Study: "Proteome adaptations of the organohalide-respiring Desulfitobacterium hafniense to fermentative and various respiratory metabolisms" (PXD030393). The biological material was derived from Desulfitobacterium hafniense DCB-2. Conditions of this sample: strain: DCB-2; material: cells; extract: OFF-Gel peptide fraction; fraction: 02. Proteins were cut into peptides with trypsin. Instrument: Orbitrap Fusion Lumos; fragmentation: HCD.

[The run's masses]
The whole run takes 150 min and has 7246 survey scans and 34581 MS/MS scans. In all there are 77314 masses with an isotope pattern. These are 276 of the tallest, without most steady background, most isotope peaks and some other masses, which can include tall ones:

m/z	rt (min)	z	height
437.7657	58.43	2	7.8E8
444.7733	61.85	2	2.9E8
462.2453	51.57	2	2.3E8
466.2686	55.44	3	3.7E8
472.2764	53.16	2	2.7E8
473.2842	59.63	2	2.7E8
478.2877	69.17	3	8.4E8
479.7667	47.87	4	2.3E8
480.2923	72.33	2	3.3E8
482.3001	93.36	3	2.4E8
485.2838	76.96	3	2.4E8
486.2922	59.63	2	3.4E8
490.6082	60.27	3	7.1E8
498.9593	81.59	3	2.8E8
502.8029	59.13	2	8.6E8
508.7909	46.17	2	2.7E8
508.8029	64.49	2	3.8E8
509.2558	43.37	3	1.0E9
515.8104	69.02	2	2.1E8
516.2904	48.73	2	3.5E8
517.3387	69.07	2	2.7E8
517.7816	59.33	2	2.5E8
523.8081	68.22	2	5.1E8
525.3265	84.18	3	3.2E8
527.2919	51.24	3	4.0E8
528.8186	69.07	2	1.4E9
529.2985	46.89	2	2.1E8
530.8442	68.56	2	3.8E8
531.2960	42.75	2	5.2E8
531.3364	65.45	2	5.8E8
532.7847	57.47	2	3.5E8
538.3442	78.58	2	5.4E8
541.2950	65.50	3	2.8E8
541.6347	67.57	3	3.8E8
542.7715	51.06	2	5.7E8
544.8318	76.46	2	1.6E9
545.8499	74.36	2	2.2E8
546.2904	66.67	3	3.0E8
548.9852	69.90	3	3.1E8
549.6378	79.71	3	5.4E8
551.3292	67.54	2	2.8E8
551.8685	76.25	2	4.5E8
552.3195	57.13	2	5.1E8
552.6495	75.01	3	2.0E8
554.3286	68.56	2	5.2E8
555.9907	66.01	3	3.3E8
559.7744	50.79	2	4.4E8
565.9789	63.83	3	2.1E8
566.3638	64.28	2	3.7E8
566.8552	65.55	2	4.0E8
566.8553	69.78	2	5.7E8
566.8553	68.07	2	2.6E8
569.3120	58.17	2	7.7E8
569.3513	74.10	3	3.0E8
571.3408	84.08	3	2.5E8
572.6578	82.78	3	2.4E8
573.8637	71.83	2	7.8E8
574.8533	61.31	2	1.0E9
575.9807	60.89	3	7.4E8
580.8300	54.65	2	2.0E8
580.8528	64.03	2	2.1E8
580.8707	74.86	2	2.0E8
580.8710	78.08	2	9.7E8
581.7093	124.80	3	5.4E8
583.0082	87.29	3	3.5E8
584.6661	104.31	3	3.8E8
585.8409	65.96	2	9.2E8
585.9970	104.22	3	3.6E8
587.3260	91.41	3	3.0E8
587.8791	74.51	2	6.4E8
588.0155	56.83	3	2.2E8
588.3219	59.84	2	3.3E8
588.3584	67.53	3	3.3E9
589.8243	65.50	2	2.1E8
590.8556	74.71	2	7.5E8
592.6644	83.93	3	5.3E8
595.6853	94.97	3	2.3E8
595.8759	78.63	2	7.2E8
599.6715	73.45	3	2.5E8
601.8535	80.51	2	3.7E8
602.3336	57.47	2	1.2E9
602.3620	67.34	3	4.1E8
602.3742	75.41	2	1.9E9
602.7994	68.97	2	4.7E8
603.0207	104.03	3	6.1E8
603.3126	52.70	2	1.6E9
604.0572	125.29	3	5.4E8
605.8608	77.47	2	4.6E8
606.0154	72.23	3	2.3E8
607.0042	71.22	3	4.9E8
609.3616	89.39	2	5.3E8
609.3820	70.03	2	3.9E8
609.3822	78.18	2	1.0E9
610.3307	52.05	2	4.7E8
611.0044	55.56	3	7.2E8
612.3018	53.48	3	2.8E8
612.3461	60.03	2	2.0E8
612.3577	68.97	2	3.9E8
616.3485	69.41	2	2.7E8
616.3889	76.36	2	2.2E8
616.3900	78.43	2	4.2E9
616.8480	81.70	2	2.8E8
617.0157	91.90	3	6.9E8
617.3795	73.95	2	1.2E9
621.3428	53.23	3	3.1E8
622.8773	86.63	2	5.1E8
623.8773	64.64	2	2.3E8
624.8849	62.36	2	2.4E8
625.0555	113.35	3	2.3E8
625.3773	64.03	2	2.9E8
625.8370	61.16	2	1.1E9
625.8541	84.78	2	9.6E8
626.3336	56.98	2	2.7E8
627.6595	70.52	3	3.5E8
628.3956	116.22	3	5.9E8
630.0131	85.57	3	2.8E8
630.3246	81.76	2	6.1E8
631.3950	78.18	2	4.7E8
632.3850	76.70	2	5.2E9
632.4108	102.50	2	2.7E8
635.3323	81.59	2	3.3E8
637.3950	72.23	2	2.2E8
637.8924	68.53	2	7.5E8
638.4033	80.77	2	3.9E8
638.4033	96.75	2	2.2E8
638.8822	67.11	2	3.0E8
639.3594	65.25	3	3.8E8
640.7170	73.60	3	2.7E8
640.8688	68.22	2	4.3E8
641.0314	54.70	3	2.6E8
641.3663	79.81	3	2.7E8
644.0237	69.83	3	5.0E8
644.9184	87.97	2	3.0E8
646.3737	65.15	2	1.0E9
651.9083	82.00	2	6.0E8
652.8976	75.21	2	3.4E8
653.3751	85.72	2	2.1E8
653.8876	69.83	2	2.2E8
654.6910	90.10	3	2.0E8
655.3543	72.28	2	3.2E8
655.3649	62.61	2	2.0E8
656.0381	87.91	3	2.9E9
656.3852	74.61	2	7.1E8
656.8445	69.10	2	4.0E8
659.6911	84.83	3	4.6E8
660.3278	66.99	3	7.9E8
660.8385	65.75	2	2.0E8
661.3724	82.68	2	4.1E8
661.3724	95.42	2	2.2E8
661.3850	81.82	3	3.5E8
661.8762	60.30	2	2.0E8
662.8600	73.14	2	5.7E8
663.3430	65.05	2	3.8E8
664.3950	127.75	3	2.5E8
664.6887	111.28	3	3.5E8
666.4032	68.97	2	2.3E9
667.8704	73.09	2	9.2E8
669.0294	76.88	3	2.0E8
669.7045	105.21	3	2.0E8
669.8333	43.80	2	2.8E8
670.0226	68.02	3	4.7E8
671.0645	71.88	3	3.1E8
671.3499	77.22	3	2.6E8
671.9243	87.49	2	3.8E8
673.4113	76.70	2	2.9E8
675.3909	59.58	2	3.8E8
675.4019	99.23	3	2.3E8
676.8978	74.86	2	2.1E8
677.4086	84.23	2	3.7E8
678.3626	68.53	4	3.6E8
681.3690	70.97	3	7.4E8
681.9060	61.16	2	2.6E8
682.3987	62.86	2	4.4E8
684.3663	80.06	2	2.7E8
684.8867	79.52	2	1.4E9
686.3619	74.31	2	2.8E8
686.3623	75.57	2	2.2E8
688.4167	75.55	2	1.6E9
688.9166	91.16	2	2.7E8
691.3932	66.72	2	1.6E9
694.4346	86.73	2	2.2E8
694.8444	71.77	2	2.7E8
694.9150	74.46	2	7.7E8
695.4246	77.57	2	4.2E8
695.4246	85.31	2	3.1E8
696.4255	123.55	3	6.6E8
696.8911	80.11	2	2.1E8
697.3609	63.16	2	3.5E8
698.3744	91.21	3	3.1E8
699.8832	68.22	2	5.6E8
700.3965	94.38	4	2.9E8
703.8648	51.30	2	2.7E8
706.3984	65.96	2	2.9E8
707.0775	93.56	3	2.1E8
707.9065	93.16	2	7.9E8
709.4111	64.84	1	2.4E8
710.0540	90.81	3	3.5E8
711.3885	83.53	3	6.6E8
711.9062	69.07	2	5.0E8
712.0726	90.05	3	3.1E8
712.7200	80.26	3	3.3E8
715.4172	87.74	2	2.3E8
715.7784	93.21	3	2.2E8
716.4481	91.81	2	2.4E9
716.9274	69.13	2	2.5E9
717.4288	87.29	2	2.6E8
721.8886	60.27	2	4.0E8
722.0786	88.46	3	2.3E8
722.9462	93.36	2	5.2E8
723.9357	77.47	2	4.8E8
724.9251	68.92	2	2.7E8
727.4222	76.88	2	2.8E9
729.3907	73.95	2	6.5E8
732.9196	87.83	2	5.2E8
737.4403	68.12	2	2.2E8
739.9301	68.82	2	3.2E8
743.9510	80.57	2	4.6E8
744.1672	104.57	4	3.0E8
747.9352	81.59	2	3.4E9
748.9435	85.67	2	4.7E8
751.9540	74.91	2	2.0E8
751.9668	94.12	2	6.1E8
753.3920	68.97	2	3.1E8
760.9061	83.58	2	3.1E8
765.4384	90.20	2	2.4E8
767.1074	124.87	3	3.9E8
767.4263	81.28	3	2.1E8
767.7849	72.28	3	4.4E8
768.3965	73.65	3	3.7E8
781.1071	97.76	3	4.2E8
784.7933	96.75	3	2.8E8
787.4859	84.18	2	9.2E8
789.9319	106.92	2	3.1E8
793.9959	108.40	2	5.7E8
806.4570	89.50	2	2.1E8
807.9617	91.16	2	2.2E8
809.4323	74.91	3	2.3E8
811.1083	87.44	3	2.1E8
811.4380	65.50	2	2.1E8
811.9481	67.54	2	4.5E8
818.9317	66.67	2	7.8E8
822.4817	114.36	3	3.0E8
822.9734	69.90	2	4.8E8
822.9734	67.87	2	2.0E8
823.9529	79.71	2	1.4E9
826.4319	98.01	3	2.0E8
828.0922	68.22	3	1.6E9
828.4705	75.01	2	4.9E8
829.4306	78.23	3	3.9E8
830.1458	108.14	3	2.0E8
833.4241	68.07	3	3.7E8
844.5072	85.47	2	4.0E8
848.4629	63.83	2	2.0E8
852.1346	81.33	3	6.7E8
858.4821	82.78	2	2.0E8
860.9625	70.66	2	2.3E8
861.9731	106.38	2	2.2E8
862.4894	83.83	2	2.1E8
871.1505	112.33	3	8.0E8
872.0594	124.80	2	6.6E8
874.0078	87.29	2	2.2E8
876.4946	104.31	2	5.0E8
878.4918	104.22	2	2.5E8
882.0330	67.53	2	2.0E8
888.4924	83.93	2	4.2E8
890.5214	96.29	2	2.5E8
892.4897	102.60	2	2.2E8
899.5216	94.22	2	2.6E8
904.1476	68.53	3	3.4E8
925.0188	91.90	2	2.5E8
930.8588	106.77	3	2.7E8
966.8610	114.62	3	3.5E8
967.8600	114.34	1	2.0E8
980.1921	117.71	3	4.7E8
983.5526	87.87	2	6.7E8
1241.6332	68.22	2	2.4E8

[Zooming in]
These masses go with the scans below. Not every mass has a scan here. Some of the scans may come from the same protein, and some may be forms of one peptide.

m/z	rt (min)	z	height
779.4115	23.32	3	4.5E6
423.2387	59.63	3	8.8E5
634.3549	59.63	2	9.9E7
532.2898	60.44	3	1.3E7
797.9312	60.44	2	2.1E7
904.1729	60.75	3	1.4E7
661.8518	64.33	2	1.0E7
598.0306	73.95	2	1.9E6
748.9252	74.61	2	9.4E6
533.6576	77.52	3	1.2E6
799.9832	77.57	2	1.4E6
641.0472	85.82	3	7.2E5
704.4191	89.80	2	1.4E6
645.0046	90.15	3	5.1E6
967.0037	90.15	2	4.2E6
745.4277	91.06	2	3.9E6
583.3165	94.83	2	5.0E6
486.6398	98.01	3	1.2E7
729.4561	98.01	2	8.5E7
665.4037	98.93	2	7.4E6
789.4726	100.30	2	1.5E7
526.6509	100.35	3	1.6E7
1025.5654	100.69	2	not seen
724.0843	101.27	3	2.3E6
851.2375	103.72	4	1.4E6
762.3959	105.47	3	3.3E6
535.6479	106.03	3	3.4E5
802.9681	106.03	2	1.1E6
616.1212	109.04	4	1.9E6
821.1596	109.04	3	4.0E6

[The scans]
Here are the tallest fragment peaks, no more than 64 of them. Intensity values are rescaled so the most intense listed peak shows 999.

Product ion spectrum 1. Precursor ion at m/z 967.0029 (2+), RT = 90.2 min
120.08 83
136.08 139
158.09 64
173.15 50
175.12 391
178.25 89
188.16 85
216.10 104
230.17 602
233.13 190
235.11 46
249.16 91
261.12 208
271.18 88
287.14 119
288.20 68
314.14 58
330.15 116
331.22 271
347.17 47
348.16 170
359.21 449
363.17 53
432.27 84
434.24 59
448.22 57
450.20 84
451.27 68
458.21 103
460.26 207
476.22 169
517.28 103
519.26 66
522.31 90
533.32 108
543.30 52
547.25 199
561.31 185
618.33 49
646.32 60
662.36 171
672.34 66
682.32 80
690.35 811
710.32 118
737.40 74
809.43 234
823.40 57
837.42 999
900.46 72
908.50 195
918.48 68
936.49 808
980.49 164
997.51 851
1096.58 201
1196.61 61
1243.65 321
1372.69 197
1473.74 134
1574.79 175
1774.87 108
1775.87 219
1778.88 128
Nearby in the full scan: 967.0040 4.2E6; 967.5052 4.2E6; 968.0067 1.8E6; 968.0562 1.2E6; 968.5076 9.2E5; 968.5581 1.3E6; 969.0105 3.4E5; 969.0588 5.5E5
Plausible peptides:
1) (tmt)-ETTEFVPYSQAYIR: 99%
Protein: Glycine--tRNA ligase beta subunit (glyS, B8FUJ0)
Ions assigned: 120.08 F immonium, 136.08 Y immonium, 158.09 y1-NH3, 175.12 y1, 216.10 int SQ, 230.17 intact tag, 233.13 int PY-CO, 235.11 int AY, 261.12 int PY, 271.18 y2-NH3, 287.14 int SQA, 288.20 y2, 330.15 int PYS-H2O, 331.22 a1, 348.16 int PYS, 359.21 b1, 363.17 int QAY, 432.27 a2, 434.24 y3-NH3, 450.20 int YSQA, 451.27 y3, 460.26 b2, 476.22 int PYSQ, 522.31 y4, 533.32 a3, 543.30 b3-H2O, 547.25 int PYSQA, 561.31 b3, 662.36 a4, 672.34 b4-H2O, 690.35 b4, 710.32 int PYSQAY, 737.40 y6, 809.43 a5, 837.42 b5, 900.46 y7, 908.50 a6, 918.48 b6-H2O, 936.49 b6, 980.49 y8-NH3, 997.51 y8, 1096.58 y9, 1196.61 b8, 1243.65 y10, 1372.69 y11, 1473.74 y12, 1574.79 y13

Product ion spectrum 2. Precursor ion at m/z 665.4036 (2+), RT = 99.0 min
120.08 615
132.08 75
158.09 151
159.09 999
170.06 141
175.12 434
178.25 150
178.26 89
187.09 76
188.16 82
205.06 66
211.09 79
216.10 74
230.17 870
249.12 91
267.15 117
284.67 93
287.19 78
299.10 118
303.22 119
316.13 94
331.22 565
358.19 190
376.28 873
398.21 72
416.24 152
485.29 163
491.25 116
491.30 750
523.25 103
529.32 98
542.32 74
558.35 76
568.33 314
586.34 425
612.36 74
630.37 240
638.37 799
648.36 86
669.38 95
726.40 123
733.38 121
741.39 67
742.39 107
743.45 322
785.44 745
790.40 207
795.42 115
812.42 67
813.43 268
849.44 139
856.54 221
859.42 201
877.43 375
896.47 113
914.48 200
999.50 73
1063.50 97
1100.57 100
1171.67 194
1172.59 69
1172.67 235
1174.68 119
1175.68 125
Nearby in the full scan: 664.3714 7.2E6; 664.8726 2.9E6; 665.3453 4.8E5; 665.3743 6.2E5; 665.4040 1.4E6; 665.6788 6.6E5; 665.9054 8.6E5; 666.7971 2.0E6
Plausible peptides:
1) (tmt)-GELTLLIGER: 90%
Protein: Threonylcarbamoyl-AMP synthase (Dhaf_4831, B8FZ74)
Ions assigned: 158.09 y1-NH3, 175.12 y1, 230.17 intact tag, 287.19 b1, 416.24 b2, 529.32 b3, 612.36 b4-H2O, 630.37 b4, 743.45 b5, 856.54 b6

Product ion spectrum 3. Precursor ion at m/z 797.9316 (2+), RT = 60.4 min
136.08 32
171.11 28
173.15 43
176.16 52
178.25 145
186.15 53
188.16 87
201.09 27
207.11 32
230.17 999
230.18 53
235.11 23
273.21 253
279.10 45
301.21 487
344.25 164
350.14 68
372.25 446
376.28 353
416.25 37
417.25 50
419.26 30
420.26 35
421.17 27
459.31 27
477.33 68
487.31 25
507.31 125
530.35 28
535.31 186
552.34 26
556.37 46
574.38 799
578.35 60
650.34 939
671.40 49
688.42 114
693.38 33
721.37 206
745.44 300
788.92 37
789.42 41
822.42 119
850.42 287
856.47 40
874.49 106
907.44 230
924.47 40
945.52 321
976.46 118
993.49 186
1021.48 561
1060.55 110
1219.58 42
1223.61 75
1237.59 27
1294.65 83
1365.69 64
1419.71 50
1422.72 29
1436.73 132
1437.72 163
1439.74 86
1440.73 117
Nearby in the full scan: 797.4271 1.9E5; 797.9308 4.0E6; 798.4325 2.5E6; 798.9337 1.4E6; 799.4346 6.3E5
Plausible peptides:
1) (tmt)-AAYDAEGNPTK(tmt): 99%
Protein: Glycine--tRNA ligase beta subunit (glyS, B8FUJ0)
Ions assigned: 136.08 Y immonium, 201.09 int AE, 207.11 int AY-CO, 230.17 intact tag, 235.11 int AY, 273.21 a1, 279.10 int YD, 301.21 b1, 344.25 a2, 350.14 int AYD, 372.25 b2, 376.28 y1, 421.17 int AYDA, 459.31 y2-H2O, 477.33 y2, 507.31 a3, 535.31 b3, 556.37 y3-H2O, 574.38 y3, 650.34 b4, 671.40 y4-NH3, 688.42 y4, 693.38 a5, 721.37 b5, 745.44 y5, 788.92 precursor-H2O(2+), 789.42 precursor-NH3(2+), 822.42 a6, 850.42 b6, 856.47 y6-H2O, 874.49 y6, 907.44 b7, 945.52 y7, 993.49 a8, 1021.48 b8, 1060.55 y8, 1219.58 b10, 1223.61 y9, 1294.65 y10

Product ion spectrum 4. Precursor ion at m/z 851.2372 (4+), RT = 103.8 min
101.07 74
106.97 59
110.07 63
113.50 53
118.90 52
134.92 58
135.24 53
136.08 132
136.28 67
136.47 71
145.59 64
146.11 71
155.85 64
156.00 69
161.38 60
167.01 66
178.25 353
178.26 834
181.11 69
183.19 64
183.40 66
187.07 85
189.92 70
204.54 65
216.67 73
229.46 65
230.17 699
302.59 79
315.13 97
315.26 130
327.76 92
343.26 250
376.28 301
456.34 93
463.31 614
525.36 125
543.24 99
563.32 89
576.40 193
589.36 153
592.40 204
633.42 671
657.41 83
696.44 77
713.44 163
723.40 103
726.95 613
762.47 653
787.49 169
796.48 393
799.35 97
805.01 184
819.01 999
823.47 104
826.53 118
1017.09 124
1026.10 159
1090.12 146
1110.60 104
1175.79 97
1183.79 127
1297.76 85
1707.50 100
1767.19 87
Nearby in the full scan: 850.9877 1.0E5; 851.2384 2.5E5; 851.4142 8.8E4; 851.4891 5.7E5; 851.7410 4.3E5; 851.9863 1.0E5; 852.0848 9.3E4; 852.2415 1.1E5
Plausible peptides:
1) (tmt)-ILAGELK(tmt)PGDALPSETQLGEQYGISK(tmt): 99%
Protein: Transcriptional regulator, GntR family (Dhaf_2570, B8FV88)
Ions assigned: 101.07 Q immonium, 136.08 Y immonium, 187.07 int GE, 230.17 intact tag, 315.13 int GEQ, 315.26 a1, 343.26 b1, 376.28 y1, 456.34 b2, 463.31 y2, 543.24 int PSETQ, 576.40 y3, 592.40 b7(2+), 633.42 y4, 657.41 int GELK(tmt), 713.44 b5, 726.95 b10(2+), 762.47 b11(2+), 796.48 y5, 819.01 b12(2+), 826.53 b6, 1017.09 b16-H2O(2+), 1026.10 b16(2+), 1090.12 b17(2+), 1110.60 y8, 1183.79 b7

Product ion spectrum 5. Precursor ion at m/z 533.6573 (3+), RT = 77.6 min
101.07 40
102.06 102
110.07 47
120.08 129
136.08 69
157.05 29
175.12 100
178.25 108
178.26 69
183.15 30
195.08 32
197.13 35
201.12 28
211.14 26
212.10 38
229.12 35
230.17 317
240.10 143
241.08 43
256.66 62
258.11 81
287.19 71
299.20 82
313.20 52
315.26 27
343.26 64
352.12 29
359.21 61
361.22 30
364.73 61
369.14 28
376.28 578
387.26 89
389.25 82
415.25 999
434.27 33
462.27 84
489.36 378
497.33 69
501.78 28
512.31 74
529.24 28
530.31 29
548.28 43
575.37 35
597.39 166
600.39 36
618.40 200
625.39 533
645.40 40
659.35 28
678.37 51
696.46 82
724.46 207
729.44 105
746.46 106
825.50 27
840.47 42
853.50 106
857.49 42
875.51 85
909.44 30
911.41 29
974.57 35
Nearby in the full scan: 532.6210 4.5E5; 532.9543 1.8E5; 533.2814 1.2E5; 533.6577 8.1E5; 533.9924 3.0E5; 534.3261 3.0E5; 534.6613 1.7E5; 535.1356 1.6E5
Plausible peptides:
1) (tmt)-GQPLVEQEIK(tmt): 99%
Protein: Transcriptional regulator, GntR family (Dhaf_2570, B8FV88)
Ions assigned: 101.07 Q immonium, 102.06 E immonium, 183.15 int PL-CO, 201.12 int VE-CO, 211.14 int PL, 229.12 int VE, 230.17 intact tag, 240.10 int EQ-H2O, 258.11 int EQ, 287.19 b1, 364.73 y4-H2O(2+), 376.28 y1, 387.26 a2, 415.25 b2, 489.36 y2, 512.31 b3, 597.39 a4, 600.39 y3-H2O, 618.40 y3, 625.39 b4, 696.46 a5, 724.46 b5, 729.44 y4-NH3, 746.46 y4, 825.50 a6, 853.50 b6, 857.49 y5-H2O, 875.51 y5, 974.57 y6

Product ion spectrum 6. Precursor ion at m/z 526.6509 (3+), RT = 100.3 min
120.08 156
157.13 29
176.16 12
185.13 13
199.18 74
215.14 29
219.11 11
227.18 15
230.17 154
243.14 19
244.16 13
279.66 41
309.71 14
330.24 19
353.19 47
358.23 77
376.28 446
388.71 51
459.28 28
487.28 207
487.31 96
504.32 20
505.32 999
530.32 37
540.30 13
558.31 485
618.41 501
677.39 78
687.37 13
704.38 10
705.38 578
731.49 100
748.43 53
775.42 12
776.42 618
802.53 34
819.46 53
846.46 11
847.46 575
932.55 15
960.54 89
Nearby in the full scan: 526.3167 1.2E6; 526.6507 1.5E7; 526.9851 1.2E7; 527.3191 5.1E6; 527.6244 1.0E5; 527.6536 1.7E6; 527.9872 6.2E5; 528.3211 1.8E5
Plausible peptides:
1) (tmt)-QEAFAALIEK(tmt): 99%
Protein: Glycine--tRNA ligase beta subunit (glyS, B8FUJ0)
Ions assigned: 120.08 F immonium, 157.13 int AL-CO, 185.13 int AL, 199.18 int LI-CO, 215.14 int IE-CO, 219.11 int AF, 227.18 int LI, 230.17 intact tag, 243.14 int IE, 244.16 y2-H2O(2+), 309.71 y3(2+), 330.24 a1, 358.23 b1, 376.28 y1, 459.28 a2, 487.28 b2, 487.31 y2-H2O, 505.32 y2, 530.32 a3, 540.30 b3-H2O, 558.31 b3, 618.41 y3, 677.39 a4, 687.37 b4-H2O, 705.38 b4, 731.49 y4, 748.43 a5, 776.42 b5, 802.53 y5, 819.46 a6, 847.46 b6, 932.55 a7, 960.54 b7

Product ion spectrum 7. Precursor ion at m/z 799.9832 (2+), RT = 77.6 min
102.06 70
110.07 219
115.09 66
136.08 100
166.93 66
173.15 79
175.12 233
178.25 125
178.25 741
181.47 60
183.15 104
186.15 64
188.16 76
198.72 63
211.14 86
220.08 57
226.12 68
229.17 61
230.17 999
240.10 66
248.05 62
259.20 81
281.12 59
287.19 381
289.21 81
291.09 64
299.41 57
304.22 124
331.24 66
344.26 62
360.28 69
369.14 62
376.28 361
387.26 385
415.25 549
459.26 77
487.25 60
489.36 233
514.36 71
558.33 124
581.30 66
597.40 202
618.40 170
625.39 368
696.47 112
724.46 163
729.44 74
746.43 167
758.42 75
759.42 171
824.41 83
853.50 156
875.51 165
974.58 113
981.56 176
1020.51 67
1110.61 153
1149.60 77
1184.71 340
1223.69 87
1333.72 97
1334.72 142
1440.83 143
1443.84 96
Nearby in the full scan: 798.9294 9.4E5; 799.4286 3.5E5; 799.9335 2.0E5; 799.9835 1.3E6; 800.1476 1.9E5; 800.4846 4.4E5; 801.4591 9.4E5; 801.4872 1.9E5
Same neutral mass as scan 5, at another charge and at about the same time. Recurring here: scan 5's b4, b5, b6, y1, y2, y3, y5 and y6.
Plausible peptides:
1) (tmt)-GQPLVEQEIK(tmt): 99%
Protein: Transcriptional regulator, GntR family (Dhaf_2570, B8FV88)
Ions assigned: 102.06 E immonium, 230.17 intact tag, 259.20 a1, 287.19 b1, 376.28 y1, 387.26 a2, 415.25 b2, 489.36 y2, 597.40 a4, 618.40 y3, 625.39 b4, 696.47 a5, 724.46 b5, 729.44 y4-NH3, 853.50 b6, 875.51 y5, 974.58 y6, 981.56 b7, 1110.61 b8, 1184.71 y8, 1223.69 b9

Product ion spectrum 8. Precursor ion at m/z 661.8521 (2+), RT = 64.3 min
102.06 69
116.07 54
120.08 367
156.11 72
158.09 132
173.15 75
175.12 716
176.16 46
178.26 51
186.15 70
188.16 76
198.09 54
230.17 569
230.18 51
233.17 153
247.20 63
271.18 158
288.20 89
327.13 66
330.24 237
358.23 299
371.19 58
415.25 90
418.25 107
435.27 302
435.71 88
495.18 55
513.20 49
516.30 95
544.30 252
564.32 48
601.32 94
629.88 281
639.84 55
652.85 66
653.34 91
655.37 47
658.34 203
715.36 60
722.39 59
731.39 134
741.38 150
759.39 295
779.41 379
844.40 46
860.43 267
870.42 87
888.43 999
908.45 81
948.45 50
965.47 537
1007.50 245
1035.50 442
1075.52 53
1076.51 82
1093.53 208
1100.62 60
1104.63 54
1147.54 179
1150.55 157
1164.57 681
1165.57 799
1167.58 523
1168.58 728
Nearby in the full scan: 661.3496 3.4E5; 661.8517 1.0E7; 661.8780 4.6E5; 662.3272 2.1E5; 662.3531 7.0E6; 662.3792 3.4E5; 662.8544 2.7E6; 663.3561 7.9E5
Plausible peptides:
1) (tmt)-QGEGGTEFIR: 99%
Protein: AbrB family transcriptional regulator (Dhaf_3590, B8FQS0)
Ions assigned: 102.06 E immonium, 120.08 F immonium, 158.09 y1-NH3, 175.12 y1, 230.17 intact tag, 271.18 y2-NH3, 288.20 y2, 330.24 a1, 358.23 b1, 415.25 b2, 418.25 y3-NH3, 435.27 y3, 516.30 a3, 544.30 b3, 564.32 y4, 601.32 b4, 652.85 precursor-H2O(2+), 653.34 precursor-NH3(2+), 658.34 b5, 722.39 y6, 731.39 a6, 741.38 b6-H2O, 759.39 b6, 779.41 y7, 860.43 a7, 870.42 b7-H2O, 888.43 b7, 908.45 y8, 948.45 y9-NH3, 965.47 y9, 1007.50 a8, 1035.50 b8

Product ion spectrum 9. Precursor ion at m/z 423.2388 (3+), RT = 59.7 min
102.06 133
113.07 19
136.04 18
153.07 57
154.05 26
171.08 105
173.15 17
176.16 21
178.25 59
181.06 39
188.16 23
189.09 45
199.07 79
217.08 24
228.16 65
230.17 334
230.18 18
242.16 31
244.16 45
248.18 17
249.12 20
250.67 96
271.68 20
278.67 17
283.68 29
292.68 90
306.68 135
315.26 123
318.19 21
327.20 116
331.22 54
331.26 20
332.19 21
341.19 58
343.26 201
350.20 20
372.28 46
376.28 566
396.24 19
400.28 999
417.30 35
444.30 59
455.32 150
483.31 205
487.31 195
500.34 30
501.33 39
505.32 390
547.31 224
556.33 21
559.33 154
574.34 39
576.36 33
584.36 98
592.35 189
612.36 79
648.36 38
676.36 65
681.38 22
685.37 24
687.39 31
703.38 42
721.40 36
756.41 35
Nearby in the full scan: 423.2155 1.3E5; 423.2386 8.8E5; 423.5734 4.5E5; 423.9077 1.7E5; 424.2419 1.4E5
Plausible peptides:
1) (tmt)-LGM(ox)ESEK(tmt): 99%
Protein: Glycine--tRNA ligase beta subunit (glyS, B8FUJ0)
Ions assigned: 102.06 E immonium, 189.09 int ES-CO, 199.07 int ES-H2O, 217.08 int ES, 230.17 intact tag, 244.16 y2-H2O(2+), 315.26 a1, 343.26 b1, 372.28 a2, 376.28 y1, 400.28 b2, 483.31 b3-CH4SO, 487.31 y2-H2O, 505.32 y2, 547.31 b3, 574.34 y3-H2O, 592.35 y3, 612.36 b4-CH4SO, 648.36 a4, 676.36 b4, 703.38 y4-H2O, 721.40 y4

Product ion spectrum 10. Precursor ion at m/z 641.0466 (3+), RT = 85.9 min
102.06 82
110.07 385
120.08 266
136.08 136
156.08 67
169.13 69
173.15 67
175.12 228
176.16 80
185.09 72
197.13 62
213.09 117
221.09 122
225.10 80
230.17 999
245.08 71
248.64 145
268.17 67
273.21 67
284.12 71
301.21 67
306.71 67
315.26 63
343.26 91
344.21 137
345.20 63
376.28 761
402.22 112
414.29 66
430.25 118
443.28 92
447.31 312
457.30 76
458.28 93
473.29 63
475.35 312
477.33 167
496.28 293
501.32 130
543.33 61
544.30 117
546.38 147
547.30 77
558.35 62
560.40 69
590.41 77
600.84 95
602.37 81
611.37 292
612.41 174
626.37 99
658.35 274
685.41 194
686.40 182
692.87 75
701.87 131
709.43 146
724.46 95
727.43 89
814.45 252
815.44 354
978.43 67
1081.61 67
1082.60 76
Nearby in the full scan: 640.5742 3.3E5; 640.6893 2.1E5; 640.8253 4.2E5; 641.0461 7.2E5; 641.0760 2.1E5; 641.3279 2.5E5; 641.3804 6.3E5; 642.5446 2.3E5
Plausible peptides:
1) (tmt)-NLIDEPVAIN(deam)HVK(tmt): 95%
Protein: Hydrogenase, Fe-only (Dhaf_2037, B8FRF9)
Ions assigned: 102.06 E immonium, 110.07 H immonium, 230.17 intact tag, 268.17 int PVA, 306.71 y3(2+), 344.21 b1, 376.28 y1, 457.30 b2, 475.35 y2, 496.28 int PVAIN(deam), 612.41 y3, 685.41 b4, 727.43 y4, 814.45 b5, 1081.61 b8

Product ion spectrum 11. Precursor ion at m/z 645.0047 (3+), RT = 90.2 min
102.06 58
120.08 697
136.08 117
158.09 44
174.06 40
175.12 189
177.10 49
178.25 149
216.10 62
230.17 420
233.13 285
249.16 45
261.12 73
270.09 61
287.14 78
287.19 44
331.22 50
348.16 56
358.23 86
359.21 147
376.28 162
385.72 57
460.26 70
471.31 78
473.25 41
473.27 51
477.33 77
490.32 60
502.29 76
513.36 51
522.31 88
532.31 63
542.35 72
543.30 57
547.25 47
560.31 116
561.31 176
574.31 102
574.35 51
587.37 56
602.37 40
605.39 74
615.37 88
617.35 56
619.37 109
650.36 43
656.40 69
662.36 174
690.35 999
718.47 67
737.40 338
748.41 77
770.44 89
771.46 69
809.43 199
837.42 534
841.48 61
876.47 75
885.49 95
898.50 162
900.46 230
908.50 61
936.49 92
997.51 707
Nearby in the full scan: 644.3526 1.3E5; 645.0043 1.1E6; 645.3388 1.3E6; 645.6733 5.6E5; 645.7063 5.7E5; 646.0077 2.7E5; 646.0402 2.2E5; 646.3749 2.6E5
The same neutral mass as scan 1, in a different charge state and at about the same time. Recurring here: that scan's b4, b5, b6, y1, y4, y6, y7 and y8.
Plausible peptides:
1) (tmt)-ETTEFVPYSQAYIR: 99%
Protein: Glycine--tRNA ligase beta subunit (glyS, B8FUJ0)
Ions assigned: 102.06 E immonium, 120.08 F immonium, 136.08 Y immonium, 158.09 y1-NH3, 175.12 y1, 216.10 int SQ, 230.17 intact tag, 233.13 int PY-CO, 261.12 int PY, 287.14 int SQA, 331.22 a1, 348.16 int PYS, 359.21 b1, 460.26 b2, 522.31 y4, 543.30 b3-H2O, 547.25 int PYSQA, 561.31 b3, 650.36 y5, 662.36 a4, 690.35 b4, 737.40 y6, 809.43 a5, 837.42 b5, 900.46 y7, 908.50 a6, 936.49 b6, 997.51 y8

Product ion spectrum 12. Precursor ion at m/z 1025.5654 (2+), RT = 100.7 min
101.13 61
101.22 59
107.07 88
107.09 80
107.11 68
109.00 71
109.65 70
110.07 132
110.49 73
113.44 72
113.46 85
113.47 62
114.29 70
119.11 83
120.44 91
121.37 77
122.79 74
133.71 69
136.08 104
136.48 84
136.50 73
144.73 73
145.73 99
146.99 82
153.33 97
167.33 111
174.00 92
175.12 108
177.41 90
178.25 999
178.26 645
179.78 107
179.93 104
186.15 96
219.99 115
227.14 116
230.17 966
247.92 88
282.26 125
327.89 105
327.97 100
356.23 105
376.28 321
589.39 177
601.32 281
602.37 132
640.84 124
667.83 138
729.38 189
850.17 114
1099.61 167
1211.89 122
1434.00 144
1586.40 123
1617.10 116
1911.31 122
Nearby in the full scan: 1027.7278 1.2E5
Plausible peptides: no reliable match

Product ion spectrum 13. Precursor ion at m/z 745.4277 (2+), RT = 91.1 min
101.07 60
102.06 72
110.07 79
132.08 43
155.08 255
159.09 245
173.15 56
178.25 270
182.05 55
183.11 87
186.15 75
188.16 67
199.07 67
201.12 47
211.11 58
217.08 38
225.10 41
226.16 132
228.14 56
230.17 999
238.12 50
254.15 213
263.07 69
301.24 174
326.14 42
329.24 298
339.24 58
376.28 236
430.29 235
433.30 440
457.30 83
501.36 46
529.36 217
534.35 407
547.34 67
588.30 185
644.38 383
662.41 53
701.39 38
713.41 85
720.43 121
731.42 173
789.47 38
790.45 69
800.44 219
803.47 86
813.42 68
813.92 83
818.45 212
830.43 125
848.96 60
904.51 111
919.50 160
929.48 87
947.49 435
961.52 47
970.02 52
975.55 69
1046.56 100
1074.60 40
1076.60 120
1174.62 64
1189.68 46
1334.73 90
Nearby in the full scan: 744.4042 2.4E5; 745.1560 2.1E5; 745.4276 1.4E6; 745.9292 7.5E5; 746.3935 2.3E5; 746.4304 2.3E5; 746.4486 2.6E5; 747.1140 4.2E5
Plausible peptides:
1) (tmt)-WGDIEINGK(tmt): 99%
Protein: Hydrogenase, Fe-only (Dhaf_2037, B8FRF9)
Ions assigned: 102.06 E immonium, 159.09 W immonium, 230.17 intact tag, 376.28 y1, 433.30 y2, 547.34 y3, 588.30 b3, 701.39 b4, 789.47 y5, 830.43 b5, 1074.60 y8

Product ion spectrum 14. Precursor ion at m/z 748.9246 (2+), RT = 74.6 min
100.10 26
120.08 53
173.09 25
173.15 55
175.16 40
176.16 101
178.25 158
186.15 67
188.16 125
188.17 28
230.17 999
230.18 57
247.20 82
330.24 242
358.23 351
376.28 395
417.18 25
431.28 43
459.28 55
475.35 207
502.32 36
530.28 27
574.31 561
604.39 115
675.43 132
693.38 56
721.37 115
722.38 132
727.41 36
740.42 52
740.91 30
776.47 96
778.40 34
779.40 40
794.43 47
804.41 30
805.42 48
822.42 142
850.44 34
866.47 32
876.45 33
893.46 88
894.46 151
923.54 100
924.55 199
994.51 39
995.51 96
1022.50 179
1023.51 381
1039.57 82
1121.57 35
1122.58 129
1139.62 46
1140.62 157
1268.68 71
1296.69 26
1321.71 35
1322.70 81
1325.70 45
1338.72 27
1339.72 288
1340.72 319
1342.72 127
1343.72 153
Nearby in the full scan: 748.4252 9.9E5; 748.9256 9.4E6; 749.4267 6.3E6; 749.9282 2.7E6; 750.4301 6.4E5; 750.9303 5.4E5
Plausible peptides:
1) (tmt)-QTDFTAEVK(tmt): 99%
Protein: Glycine--tRNA ligase beta subunit (glyS, B8FUJ0)
Ions assigned: 120.08 F immonium, 173.09 int TA, 230.17 intact tag, 330.24 a1, 358.23 b1, 376.28 y1, 431.28 a2, 459.28 b2, 475.35 y2, 574.31 b3, 604.39 y3, 675.43 y4, 693.38 a4, 721.37 b4, 776.47 y5, 794.43 a5, 804.41 b5-H2O, 822.42 b5, 893.46 b6, 923.54 y6, 994.51 a7, 1022.50 b7, 1121.57 b8, 1139.62 y8

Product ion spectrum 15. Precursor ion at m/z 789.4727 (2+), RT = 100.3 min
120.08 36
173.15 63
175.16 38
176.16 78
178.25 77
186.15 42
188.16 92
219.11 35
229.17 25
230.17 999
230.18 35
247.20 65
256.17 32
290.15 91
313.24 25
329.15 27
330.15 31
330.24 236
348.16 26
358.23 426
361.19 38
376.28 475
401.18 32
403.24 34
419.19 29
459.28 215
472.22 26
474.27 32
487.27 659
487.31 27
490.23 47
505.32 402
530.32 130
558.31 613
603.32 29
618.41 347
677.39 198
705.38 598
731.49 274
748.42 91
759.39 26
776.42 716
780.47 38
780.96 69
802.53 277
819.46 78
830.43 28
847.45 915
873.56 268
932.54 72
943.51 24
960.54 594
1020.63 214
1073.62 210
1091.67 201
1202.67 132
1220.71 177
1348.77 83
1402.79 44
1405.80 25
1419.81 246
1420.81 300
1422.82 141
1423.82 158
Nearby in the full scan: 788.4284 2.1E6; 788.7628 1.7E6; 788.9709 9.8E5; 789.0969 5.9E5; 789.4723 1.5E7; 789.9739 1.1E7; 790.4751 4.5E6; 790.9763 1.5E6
The same neutral mass as scan 6, in a different charge state and at about the same time. The peaks in common include that scan's b5, b6, b7, y1, y2, y3, y4 and y5.
Plausible peptides:
1) (tmt)-QEAFAALIEK(tmt): 99%
Protein: Glycine--tRNA ligase beta subunit (glyS, B8FUJ0)
Ions assigned: 120.08 F immonium, 219.11 int AF, 230.17 intact tag, 256.17 int AAL, 290.15 int AFA, 330.15 int EAF-H2O, 330.24 a1, 348.16 int EAF, 358.23 b1, 361.19 int AFAA, 376.28 y1, 403.24 int FAAL, 419.19 int EAFA, 459.28 a2, 487.27 b2, 487.31 y2-H2O, 505.32 y2, 530.32 a3, 558.31 b3, 618.41 y3, 677.39 a4, 705.38 b4, 731.49 y4, 748.42 a5, 759.39 b5-NH3, 776.42 b5, 780.47 precursor-H2O(2+), 780.96 precursor-NH3(2+), 802.53 y5, 819.46 a6, 830.43 b6-NH3, 847.45 b6, 873.56 y6, 932.54 a7, 943.51 b7-NH3, 960.54 b7, 1020.63 y7, 1073.62 b8, 1091.67 y8, 1202.67 b9, 1220.71 y9

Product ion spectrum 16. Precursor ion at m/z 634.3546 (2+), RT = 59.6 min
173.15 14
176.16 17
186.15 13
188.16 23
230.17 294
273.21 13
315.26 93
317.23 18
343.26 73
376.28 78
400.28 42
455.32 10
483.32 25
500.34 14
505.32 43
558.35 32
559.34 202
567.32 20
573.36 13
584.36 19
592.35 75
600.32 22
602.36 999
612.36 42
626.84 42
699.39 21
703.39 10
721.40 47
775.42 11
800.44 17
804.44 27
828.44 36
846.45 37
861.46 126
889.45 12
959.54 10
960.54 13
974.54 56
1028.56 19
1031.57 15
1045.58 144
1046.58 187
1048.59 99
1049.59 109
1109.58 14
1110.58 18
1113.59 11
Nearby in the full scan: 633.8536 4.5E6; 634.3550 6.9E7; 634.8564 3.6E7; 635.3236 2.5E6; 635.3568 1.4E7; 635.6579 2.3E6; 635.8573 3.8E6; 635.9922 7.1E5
The same neutral mass as scan 9, in a different charge state and at about the same time. The peaks in common include scan 9's b1, b2, y1, y2, y3 and y4.
Plausible peptides:
1) (tmt)-LGM(ox)ESEK(tmt): 90%
Protein: Glycine--tRNA ligase beta subunit (glyS, B8FUJ0)
Ions assigned: 230.17 intact tag, 315.26 a1, 343.26 b1, 376.28 y1, 400.28 b2, 483.32 b3-CH4SO, 505.32 y2, 592.35 y3, 602.36 precursor-CH4SO(2+), 612.36 b4-CH4SO, 699.39 b5-CH4SO, 703.39 y4-H2O, 721.40 y4, 804.44 y5-CH4SO, 828.44 b6-CH4SO, 861.46 y6-CH4SO

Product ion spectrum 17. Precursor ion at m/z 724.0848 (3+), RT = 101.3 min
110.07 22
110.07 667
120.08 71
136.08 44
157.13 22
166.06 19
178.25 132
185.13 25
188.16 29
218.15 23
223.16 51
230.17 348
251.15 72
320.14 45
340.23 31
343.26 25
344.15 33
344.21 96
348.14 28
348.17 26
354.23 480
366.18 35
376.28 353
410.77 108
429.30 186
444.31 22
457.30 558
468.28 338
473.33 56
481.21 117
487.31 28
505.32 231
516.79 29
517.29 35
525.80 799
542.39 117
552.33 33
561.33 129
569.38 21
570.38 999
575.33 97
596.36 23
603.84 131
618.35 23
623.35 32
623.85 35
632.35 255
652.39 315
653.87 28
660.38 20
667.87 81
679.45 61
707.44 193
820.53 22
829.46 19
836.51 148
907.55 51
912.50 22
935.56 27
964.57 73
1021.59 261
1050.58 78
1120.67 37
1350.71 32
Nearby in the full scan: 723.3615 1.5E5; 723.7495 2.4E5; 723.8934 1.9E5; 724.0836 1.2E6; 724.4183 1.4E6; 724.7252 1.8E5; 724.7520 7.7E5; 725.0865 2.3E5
Plausible peptides:
1) (tmt)-GGIIHLDDVGGAIAFEK(tmt): 99%
Protein: Transposase IS4 family protein (Dhaf_0236, B8G0N5)
Ions assigned: 110.07 H immonium, 120.08 F immonium, 157.13 int AI-CO, 185.13 int AI, 223.16 int IH-CO, 230.17 intact tag, 251.15 int IH, 344.15 int LDD, 344.21 b2, 354.23 b5(2+), 366.18 int HLD, 376.28 y1, 410.77 b6(2+), 429.30 a3, 457.30 b3, 468.28 b7(2+), 481.21 int HLDD, 487.31 y2-H2O, 505.32 y2, 516.79 b8-H2O(2+), 517.29 b8-H2O(2+)+i, 525.80 b8(2+), 542.39 a4, 552.33 y9-NH3(2+), 570.38 b4, 575.33 b9(2+), 603.84 b10(2+), 623.35 b11-H2O(2+), 623.85 b11-H2O(2+)+i, 632.35 b11(2+), 652.39 y3, 667.87 b12(2+), 679.45 a5, 707.44 b5, 820.53 b6, 836.51 y5, 907.55 y6, 935.56 b7, 964.57 y7, 1021.59 y8, 1050.58 b8, 1120.67 y9, 1350.71 y11

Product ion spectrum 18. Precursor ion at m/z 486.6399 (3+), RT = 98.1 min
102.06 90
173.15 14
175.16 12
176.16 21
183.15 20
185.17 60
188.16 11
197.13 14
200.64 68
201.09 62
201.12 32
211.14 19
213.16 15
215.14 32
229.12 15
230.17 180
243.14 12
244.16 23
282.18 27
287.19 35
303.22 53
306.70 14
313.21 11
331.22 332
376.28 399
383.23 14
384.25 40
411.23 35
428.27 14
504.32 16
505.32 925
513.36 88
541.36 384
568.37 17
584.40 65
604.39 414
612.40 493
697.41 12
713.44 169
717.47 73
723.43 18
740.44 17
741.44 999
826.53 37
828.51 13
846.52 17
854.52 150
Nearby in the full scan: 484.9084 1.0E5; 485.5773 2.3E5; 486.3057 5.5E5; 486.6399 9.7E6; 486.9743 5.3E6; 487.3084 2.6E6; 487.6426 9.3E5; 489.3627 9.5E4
Plausible peptides:
1) (tmt)-TPLAELVEK(tmt): 99%
Protein: Glycine--tRNA ligase beta subunit (glyS, B8FUJ0)
Ions assigned: 102.06 E immonium, 183.15 int PL-CO, 185.17 int LV-CO, 201.09 int AE, 201.12 int VE-CO, 211.14 int PL, 213.16 int LV, 215.14 int EL-CO, 229.12 int VE, 230.17 intact tag, 243.14 int EL, 244.16 y2-H2O(2+), 282.18 int PLA, 303.22 a1, 331.22 b1, 376.28 y1, 411.23 int PLAE, 428.27 b2, 505.32 y2, 513.36 a3, 541.36 b3, 584.40 a4, 604.39 y3, 612.40 b4, 713.44 a5, 717.47 y4, 723.43 b5-H2O, 741.44 b5, 826.53 a6, 828.51 y5-H2O, 846.52 y5, 854.52 b6

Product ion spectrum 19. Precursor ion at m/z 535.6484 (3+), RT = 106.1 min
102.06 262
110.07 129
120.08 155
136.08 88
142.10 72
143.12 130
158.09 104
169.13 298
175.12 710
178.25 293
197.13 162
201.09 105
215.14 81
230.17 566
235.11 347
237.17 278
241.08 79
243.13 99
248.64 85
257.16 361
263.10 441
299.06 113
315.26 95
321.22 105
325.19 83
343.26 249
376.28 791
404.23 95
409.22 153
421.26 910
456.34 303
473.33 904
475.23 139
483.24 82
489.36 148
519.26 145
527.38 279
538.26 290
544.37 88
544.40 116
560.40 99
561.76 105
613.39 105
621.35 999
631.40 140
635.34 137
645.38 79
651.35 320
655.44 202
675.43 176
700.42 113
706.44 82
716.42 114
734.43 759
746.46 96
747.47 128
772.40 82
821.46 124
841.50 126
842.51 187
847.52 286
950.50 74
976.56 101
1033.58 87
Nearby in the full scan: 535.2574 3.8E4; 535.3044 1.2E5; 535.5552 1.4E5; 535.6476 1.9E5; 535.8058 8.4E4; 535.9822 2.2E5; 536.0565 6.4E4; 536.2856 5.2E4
Plausible peptides:
1) (tmt)-LLAQEGLIESFR: 99%
Protein: Transcriptional regulator, GntR family (Dhaf_2570, B8FV88)
Ions assigned: 102.06 E immonium, 120.08 F immonium, 158.09 y1-NH3, 175.12 y1, 230.17 intact tag, 315.26 a1, 343.26 b1, 409.22 y3, 456.34 b2, 527.38 b3, 538.26 y4, 651.35 y5, 655.44 b4, 821.46 y7, 841.50 b6, 950.50 y8

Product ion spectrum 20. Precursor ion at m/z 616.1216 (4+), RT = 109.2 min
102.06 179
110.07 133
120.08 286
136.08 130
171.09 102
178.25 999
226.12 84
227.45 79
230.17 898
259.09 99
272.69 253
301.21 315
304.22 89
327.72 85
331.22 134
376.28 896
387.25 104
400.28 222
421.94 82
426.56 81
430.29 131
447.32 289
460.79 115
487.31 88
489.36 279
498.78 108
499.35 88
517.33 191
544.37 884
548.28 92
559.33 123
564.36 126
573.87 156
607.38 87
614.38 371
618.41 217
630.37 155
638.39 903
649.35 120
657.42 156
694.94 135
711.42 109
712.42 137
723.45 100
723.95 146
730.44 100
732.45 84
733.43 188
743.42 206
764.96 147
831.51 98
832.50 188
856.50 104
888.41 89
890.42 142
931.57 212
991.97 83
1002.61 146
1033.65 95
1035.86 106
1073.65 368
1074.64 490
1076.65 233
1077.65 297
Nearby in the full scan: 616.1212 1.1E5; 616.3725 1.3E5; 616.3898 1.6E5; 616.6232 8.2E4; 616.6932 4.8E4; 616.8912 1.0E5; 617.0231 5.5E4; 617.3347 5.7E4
Plausible peptides:
1) (tmt)-AK(tmt)DFLLEIGTEEIPAK(tmt): 99%
Protein: Glycine--tRNA ligase beta subunit (glyS, B8FUJ0)
Ions assigned: 102.06 E immonium, 120.08 F immonium, 230.17 intact tag, 272.69 y3(2+), 301.21 b1, 376.28 y1, 387.25 b3(2+), 430.29 y2-NH3, 447.32 y2, 460.79 b4(2+), 517.33 b5(2+), 544.37 y3, 573.87 b6(2+), 638.39 b7(2+), 694.94 b8(2+), 723.45 b9(2+), 723.95 b9(2+)+i, 764.96 b10-H2O(2+), 1033.65 b5

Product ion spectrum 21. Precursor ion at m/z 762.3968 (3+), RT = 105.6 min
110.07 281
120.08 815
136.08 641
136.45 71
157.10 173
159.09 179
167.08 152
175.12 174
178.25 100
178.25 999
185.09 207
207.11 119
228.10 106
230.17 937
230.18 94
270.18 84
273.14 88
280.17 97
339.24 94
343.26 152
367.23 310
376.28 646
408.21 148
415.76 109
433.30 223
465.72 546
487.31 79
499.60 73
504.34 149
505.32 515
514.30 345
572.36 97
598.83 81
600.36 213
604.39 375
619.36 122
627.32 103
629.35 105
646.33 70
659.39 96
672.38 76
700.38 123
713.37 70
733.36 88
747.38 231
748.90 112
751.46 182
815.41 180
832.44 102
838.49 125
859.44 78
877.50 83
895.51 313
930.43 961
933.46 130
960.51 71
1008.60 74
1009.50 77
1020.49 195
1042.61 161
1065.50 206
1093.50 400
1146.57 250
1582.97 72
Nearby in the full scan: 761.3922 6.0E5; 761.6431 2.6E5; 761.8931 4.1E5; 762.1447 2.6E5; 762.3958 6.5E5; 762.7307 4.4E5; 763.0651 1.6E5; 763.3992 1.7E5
Plausible peptides:
1) (tmt)-HFWDDYPSIGSFVEK(tmt): 99%
Protein: Hydrolase (Dhaf_4886, B8G0E4)
Ions assigned: 110.07 H immonium, 120.08 F immonium, 136.08 Y immonium, 157.10 int PS-CO, 159.09 W immonium, 167.08 int PS-H2O, 185.09 int PS, 230.17 intact tag, 339.24 a1, 367.23 b1, 376.28 y1, 408.21 b4(2+), 465.72 b5(2+), 487.31 y2-H2O, 505.32 y2, 514.30 b2, 604.39 y3, 672.38 a3, 700.38 b3, 751.46 y4, 815.41 b4, 838.49 y5, 877.50 y6-H2O, 895.51 y6, 930.43 b5, 1008.60 y7, 1065.50 a6, 1093.50 b6

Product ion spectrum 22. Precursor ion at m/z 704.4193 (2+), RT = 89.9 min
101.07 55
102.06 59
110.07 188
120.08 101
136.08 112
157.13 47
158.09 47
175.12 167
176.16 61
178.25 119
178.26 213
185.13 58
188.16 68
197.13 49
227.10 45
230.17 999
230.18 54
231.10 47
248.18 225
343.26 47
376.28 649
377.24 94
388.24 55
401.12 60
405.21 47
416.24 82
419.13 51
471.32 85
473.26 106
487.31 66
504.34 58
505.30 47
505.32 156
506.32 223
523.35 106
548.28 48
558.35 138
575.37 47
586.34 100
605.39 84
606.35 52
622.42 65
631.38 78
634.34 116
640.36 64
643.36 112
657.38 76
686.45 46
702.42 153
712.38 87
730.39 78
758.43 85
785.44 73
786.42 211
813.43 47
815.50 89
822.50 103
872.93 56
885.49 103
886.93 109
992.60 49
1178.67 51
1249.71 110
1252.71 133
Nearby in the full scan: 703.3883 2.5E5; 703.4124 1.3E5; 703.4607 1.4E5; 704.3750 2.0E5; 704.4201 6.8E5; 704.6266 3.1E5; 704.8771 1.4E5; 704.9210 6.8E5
Plausible peptides: unknown

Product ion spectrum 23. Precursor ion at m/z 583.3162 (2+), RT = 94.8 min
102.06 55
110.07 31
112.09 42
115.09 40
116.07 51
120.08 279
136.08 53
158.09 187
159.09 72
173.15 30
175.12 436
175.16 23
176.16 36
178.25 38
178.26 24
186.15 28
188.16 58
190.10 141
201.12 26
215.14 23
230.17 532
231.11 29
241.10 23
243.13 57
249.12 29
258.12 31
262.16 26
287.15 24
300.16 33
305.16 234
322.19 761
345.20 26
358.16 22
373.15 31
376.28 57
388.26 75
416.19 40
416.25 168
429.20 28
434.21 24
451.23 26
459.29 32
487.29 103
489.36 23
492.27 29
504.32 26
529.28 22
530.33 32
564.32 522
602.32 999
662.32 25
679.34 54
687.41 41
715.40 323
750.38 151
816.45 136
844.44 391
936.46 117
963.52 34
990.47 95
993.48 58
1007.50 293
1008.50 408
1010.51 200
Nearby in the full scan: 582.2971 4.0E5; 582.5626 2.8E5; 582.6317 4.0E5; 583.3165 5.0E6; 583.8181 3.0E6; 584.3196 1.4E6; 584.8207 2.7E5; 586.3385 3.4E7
Plausible peptides:
1) (tmt)-WADLEFR: 99%
Protein: Glycine--tRNA ligase beta subunit (glyS, B8FUJ0)
Ions assigned: 102.06 E immonium, 112.09 R-NH3 immonium, 120.08 F immonium, 158.09 y1-NH3, 159.09 W immonium, 175.12 y1, 215.14 int LE-CO, 230.17 intact tag, 243.13 int LE, 300.16 int ADL, 305.16 y2-NH3, 322.19 y2, 358.16 int DLE, 388.26 a1, 416.25 b1, 429.20 int ADLE, 434.21 y3-NH3, 451.23 y3, 459.29 a2, 487.29 b2, 564.32 y4, 602.32 b3, 662.32 y5-NH3, 679.34 y5, 687.41 a4, 715.40 b4, 750.38 y6, 816.45 a5, 844.44 b5

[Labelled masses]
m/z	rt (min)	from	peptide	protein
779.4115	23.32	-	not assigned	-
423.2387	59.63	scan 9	(tmt)-LGM(ox)ESEK(tmt)	glyS
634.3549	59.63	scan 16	(tmt)-LGM(ox)ESEK(tmt)	glyS
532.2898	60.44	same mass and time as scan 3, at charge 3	(tmt)-AAYDAEGNPTK(tmt)	glyS
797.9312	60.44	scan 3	(tmt)-AAYDAEGNPTK(tmt)	glyS
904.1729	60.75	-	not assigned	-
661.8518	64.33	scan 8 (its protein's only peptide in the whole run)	(tmt)-QGEGGTEFIR	AbrB family transcriptional regulator (B8FQS0) (rests on one peptide)
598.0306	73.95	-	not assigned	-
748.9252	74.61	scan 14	(tmt)-QTDFTAEVK(tmt)	glyS
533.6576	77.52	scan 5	(tmt)-GQPLVEQEIK(tmt)	Transcriptional regulator, GntR family (B8FV88)
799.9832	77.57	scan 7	(tmt)-GQPLVEQEIK(tmt)	Transcriptional regulator, GntR family (B8FV88)
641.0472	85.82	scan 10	(tmt)-NLIDEPVAIN(deam)HVK(tmt)	Hydrogenase, Fe-only (B8FRF9)
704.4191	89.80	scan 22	not assigned	-
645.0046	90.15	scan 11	(tmt)-ETTEFVPYSQAYIR	glyS
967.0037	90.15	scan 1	(tmt)-ETTEFVPYSQAYIR	glyS
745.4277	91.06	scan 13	(tmt)-WGDIEINGK(tmt)	Hydrogenase, Fe-only (B8FRF9)
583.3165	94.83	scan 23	(tmt)-WADLEFR	glyS
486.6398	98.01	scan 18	(tmt)-TPLAELVEK(tmt)	glyS
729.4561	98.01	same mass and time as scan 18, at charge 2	(tmt)-TPLAELVEK(tmt)	glyS
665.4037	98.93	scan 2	(tmt)-GELTLLIGER	Threonylcarbamoyl-AMP synthase (B8FZ74)
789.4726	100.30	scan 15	(tmt)-QEAFAALIEK(tmt)	glyS
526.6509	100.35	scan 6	(tmt)-QEAFAALIEK(tmt)	glyS
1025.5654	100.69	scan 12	not assigned	-
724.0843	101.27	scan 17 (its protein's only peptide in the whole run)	(tmt)-GGIIHLDDVGGAIAFEK(tmt)	Transposase IS4 family protein (B8G0N5) (rests on one peptide)
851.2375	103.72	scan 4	(tmt)-ILAGELK(tmt)PGDALPSETQLGEQYGISK(tmt)	Transcriptional regulator, GntR family (B8FV88)
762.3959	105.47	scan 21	(tmt)-HFWDDYPSIGSFVEK(tmt)	Hydrolase (B8G0E4)
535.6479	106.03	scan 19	(tmt)-LLAQEGLIESFR	Transcriptional regulator, GntR family (B8FV88)
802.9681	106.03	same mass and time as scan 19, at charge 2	(tmt)-LLAQEGLIESFR	Transcriptional regulator, GntR family (B8FV88)
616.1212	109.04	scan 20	(tmt)-AK(tmt)DFLLEIGTEEIPAK(tmt)	glyS
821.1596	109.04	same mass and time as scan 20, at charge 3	(tmt)-AK(tmt)DFLLEIGTEEIPAK(tmt)	glyS

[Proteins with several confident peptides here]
- Scans 1, 3, 6, 9, 11, 14, 15, 16, 18, 20 and 23: 8 peptides of Glycine--tRNA ligase beta subunit (glyS, B8FUJ0). These scans cover residues 2-17, 64-72, 78-88, 149-155, 337-345, 376-382, 576-589 and 623-632 of its 690 residues.
- Scans 4, 5, 7 and 19: 3 peptides of Transcriptional regulator, GntR family (Dhaf_2570, B8FV88). These scans cover residues 22-47, 56-67 and 150-159 of its 241 residues.
- Scans 10 and 13: 2 peptides of Hydrogenase, Fe-only (Dhaf_2037, B8FRF9). These scans cover residues 167-179 and 462-470 of its 1150 residues.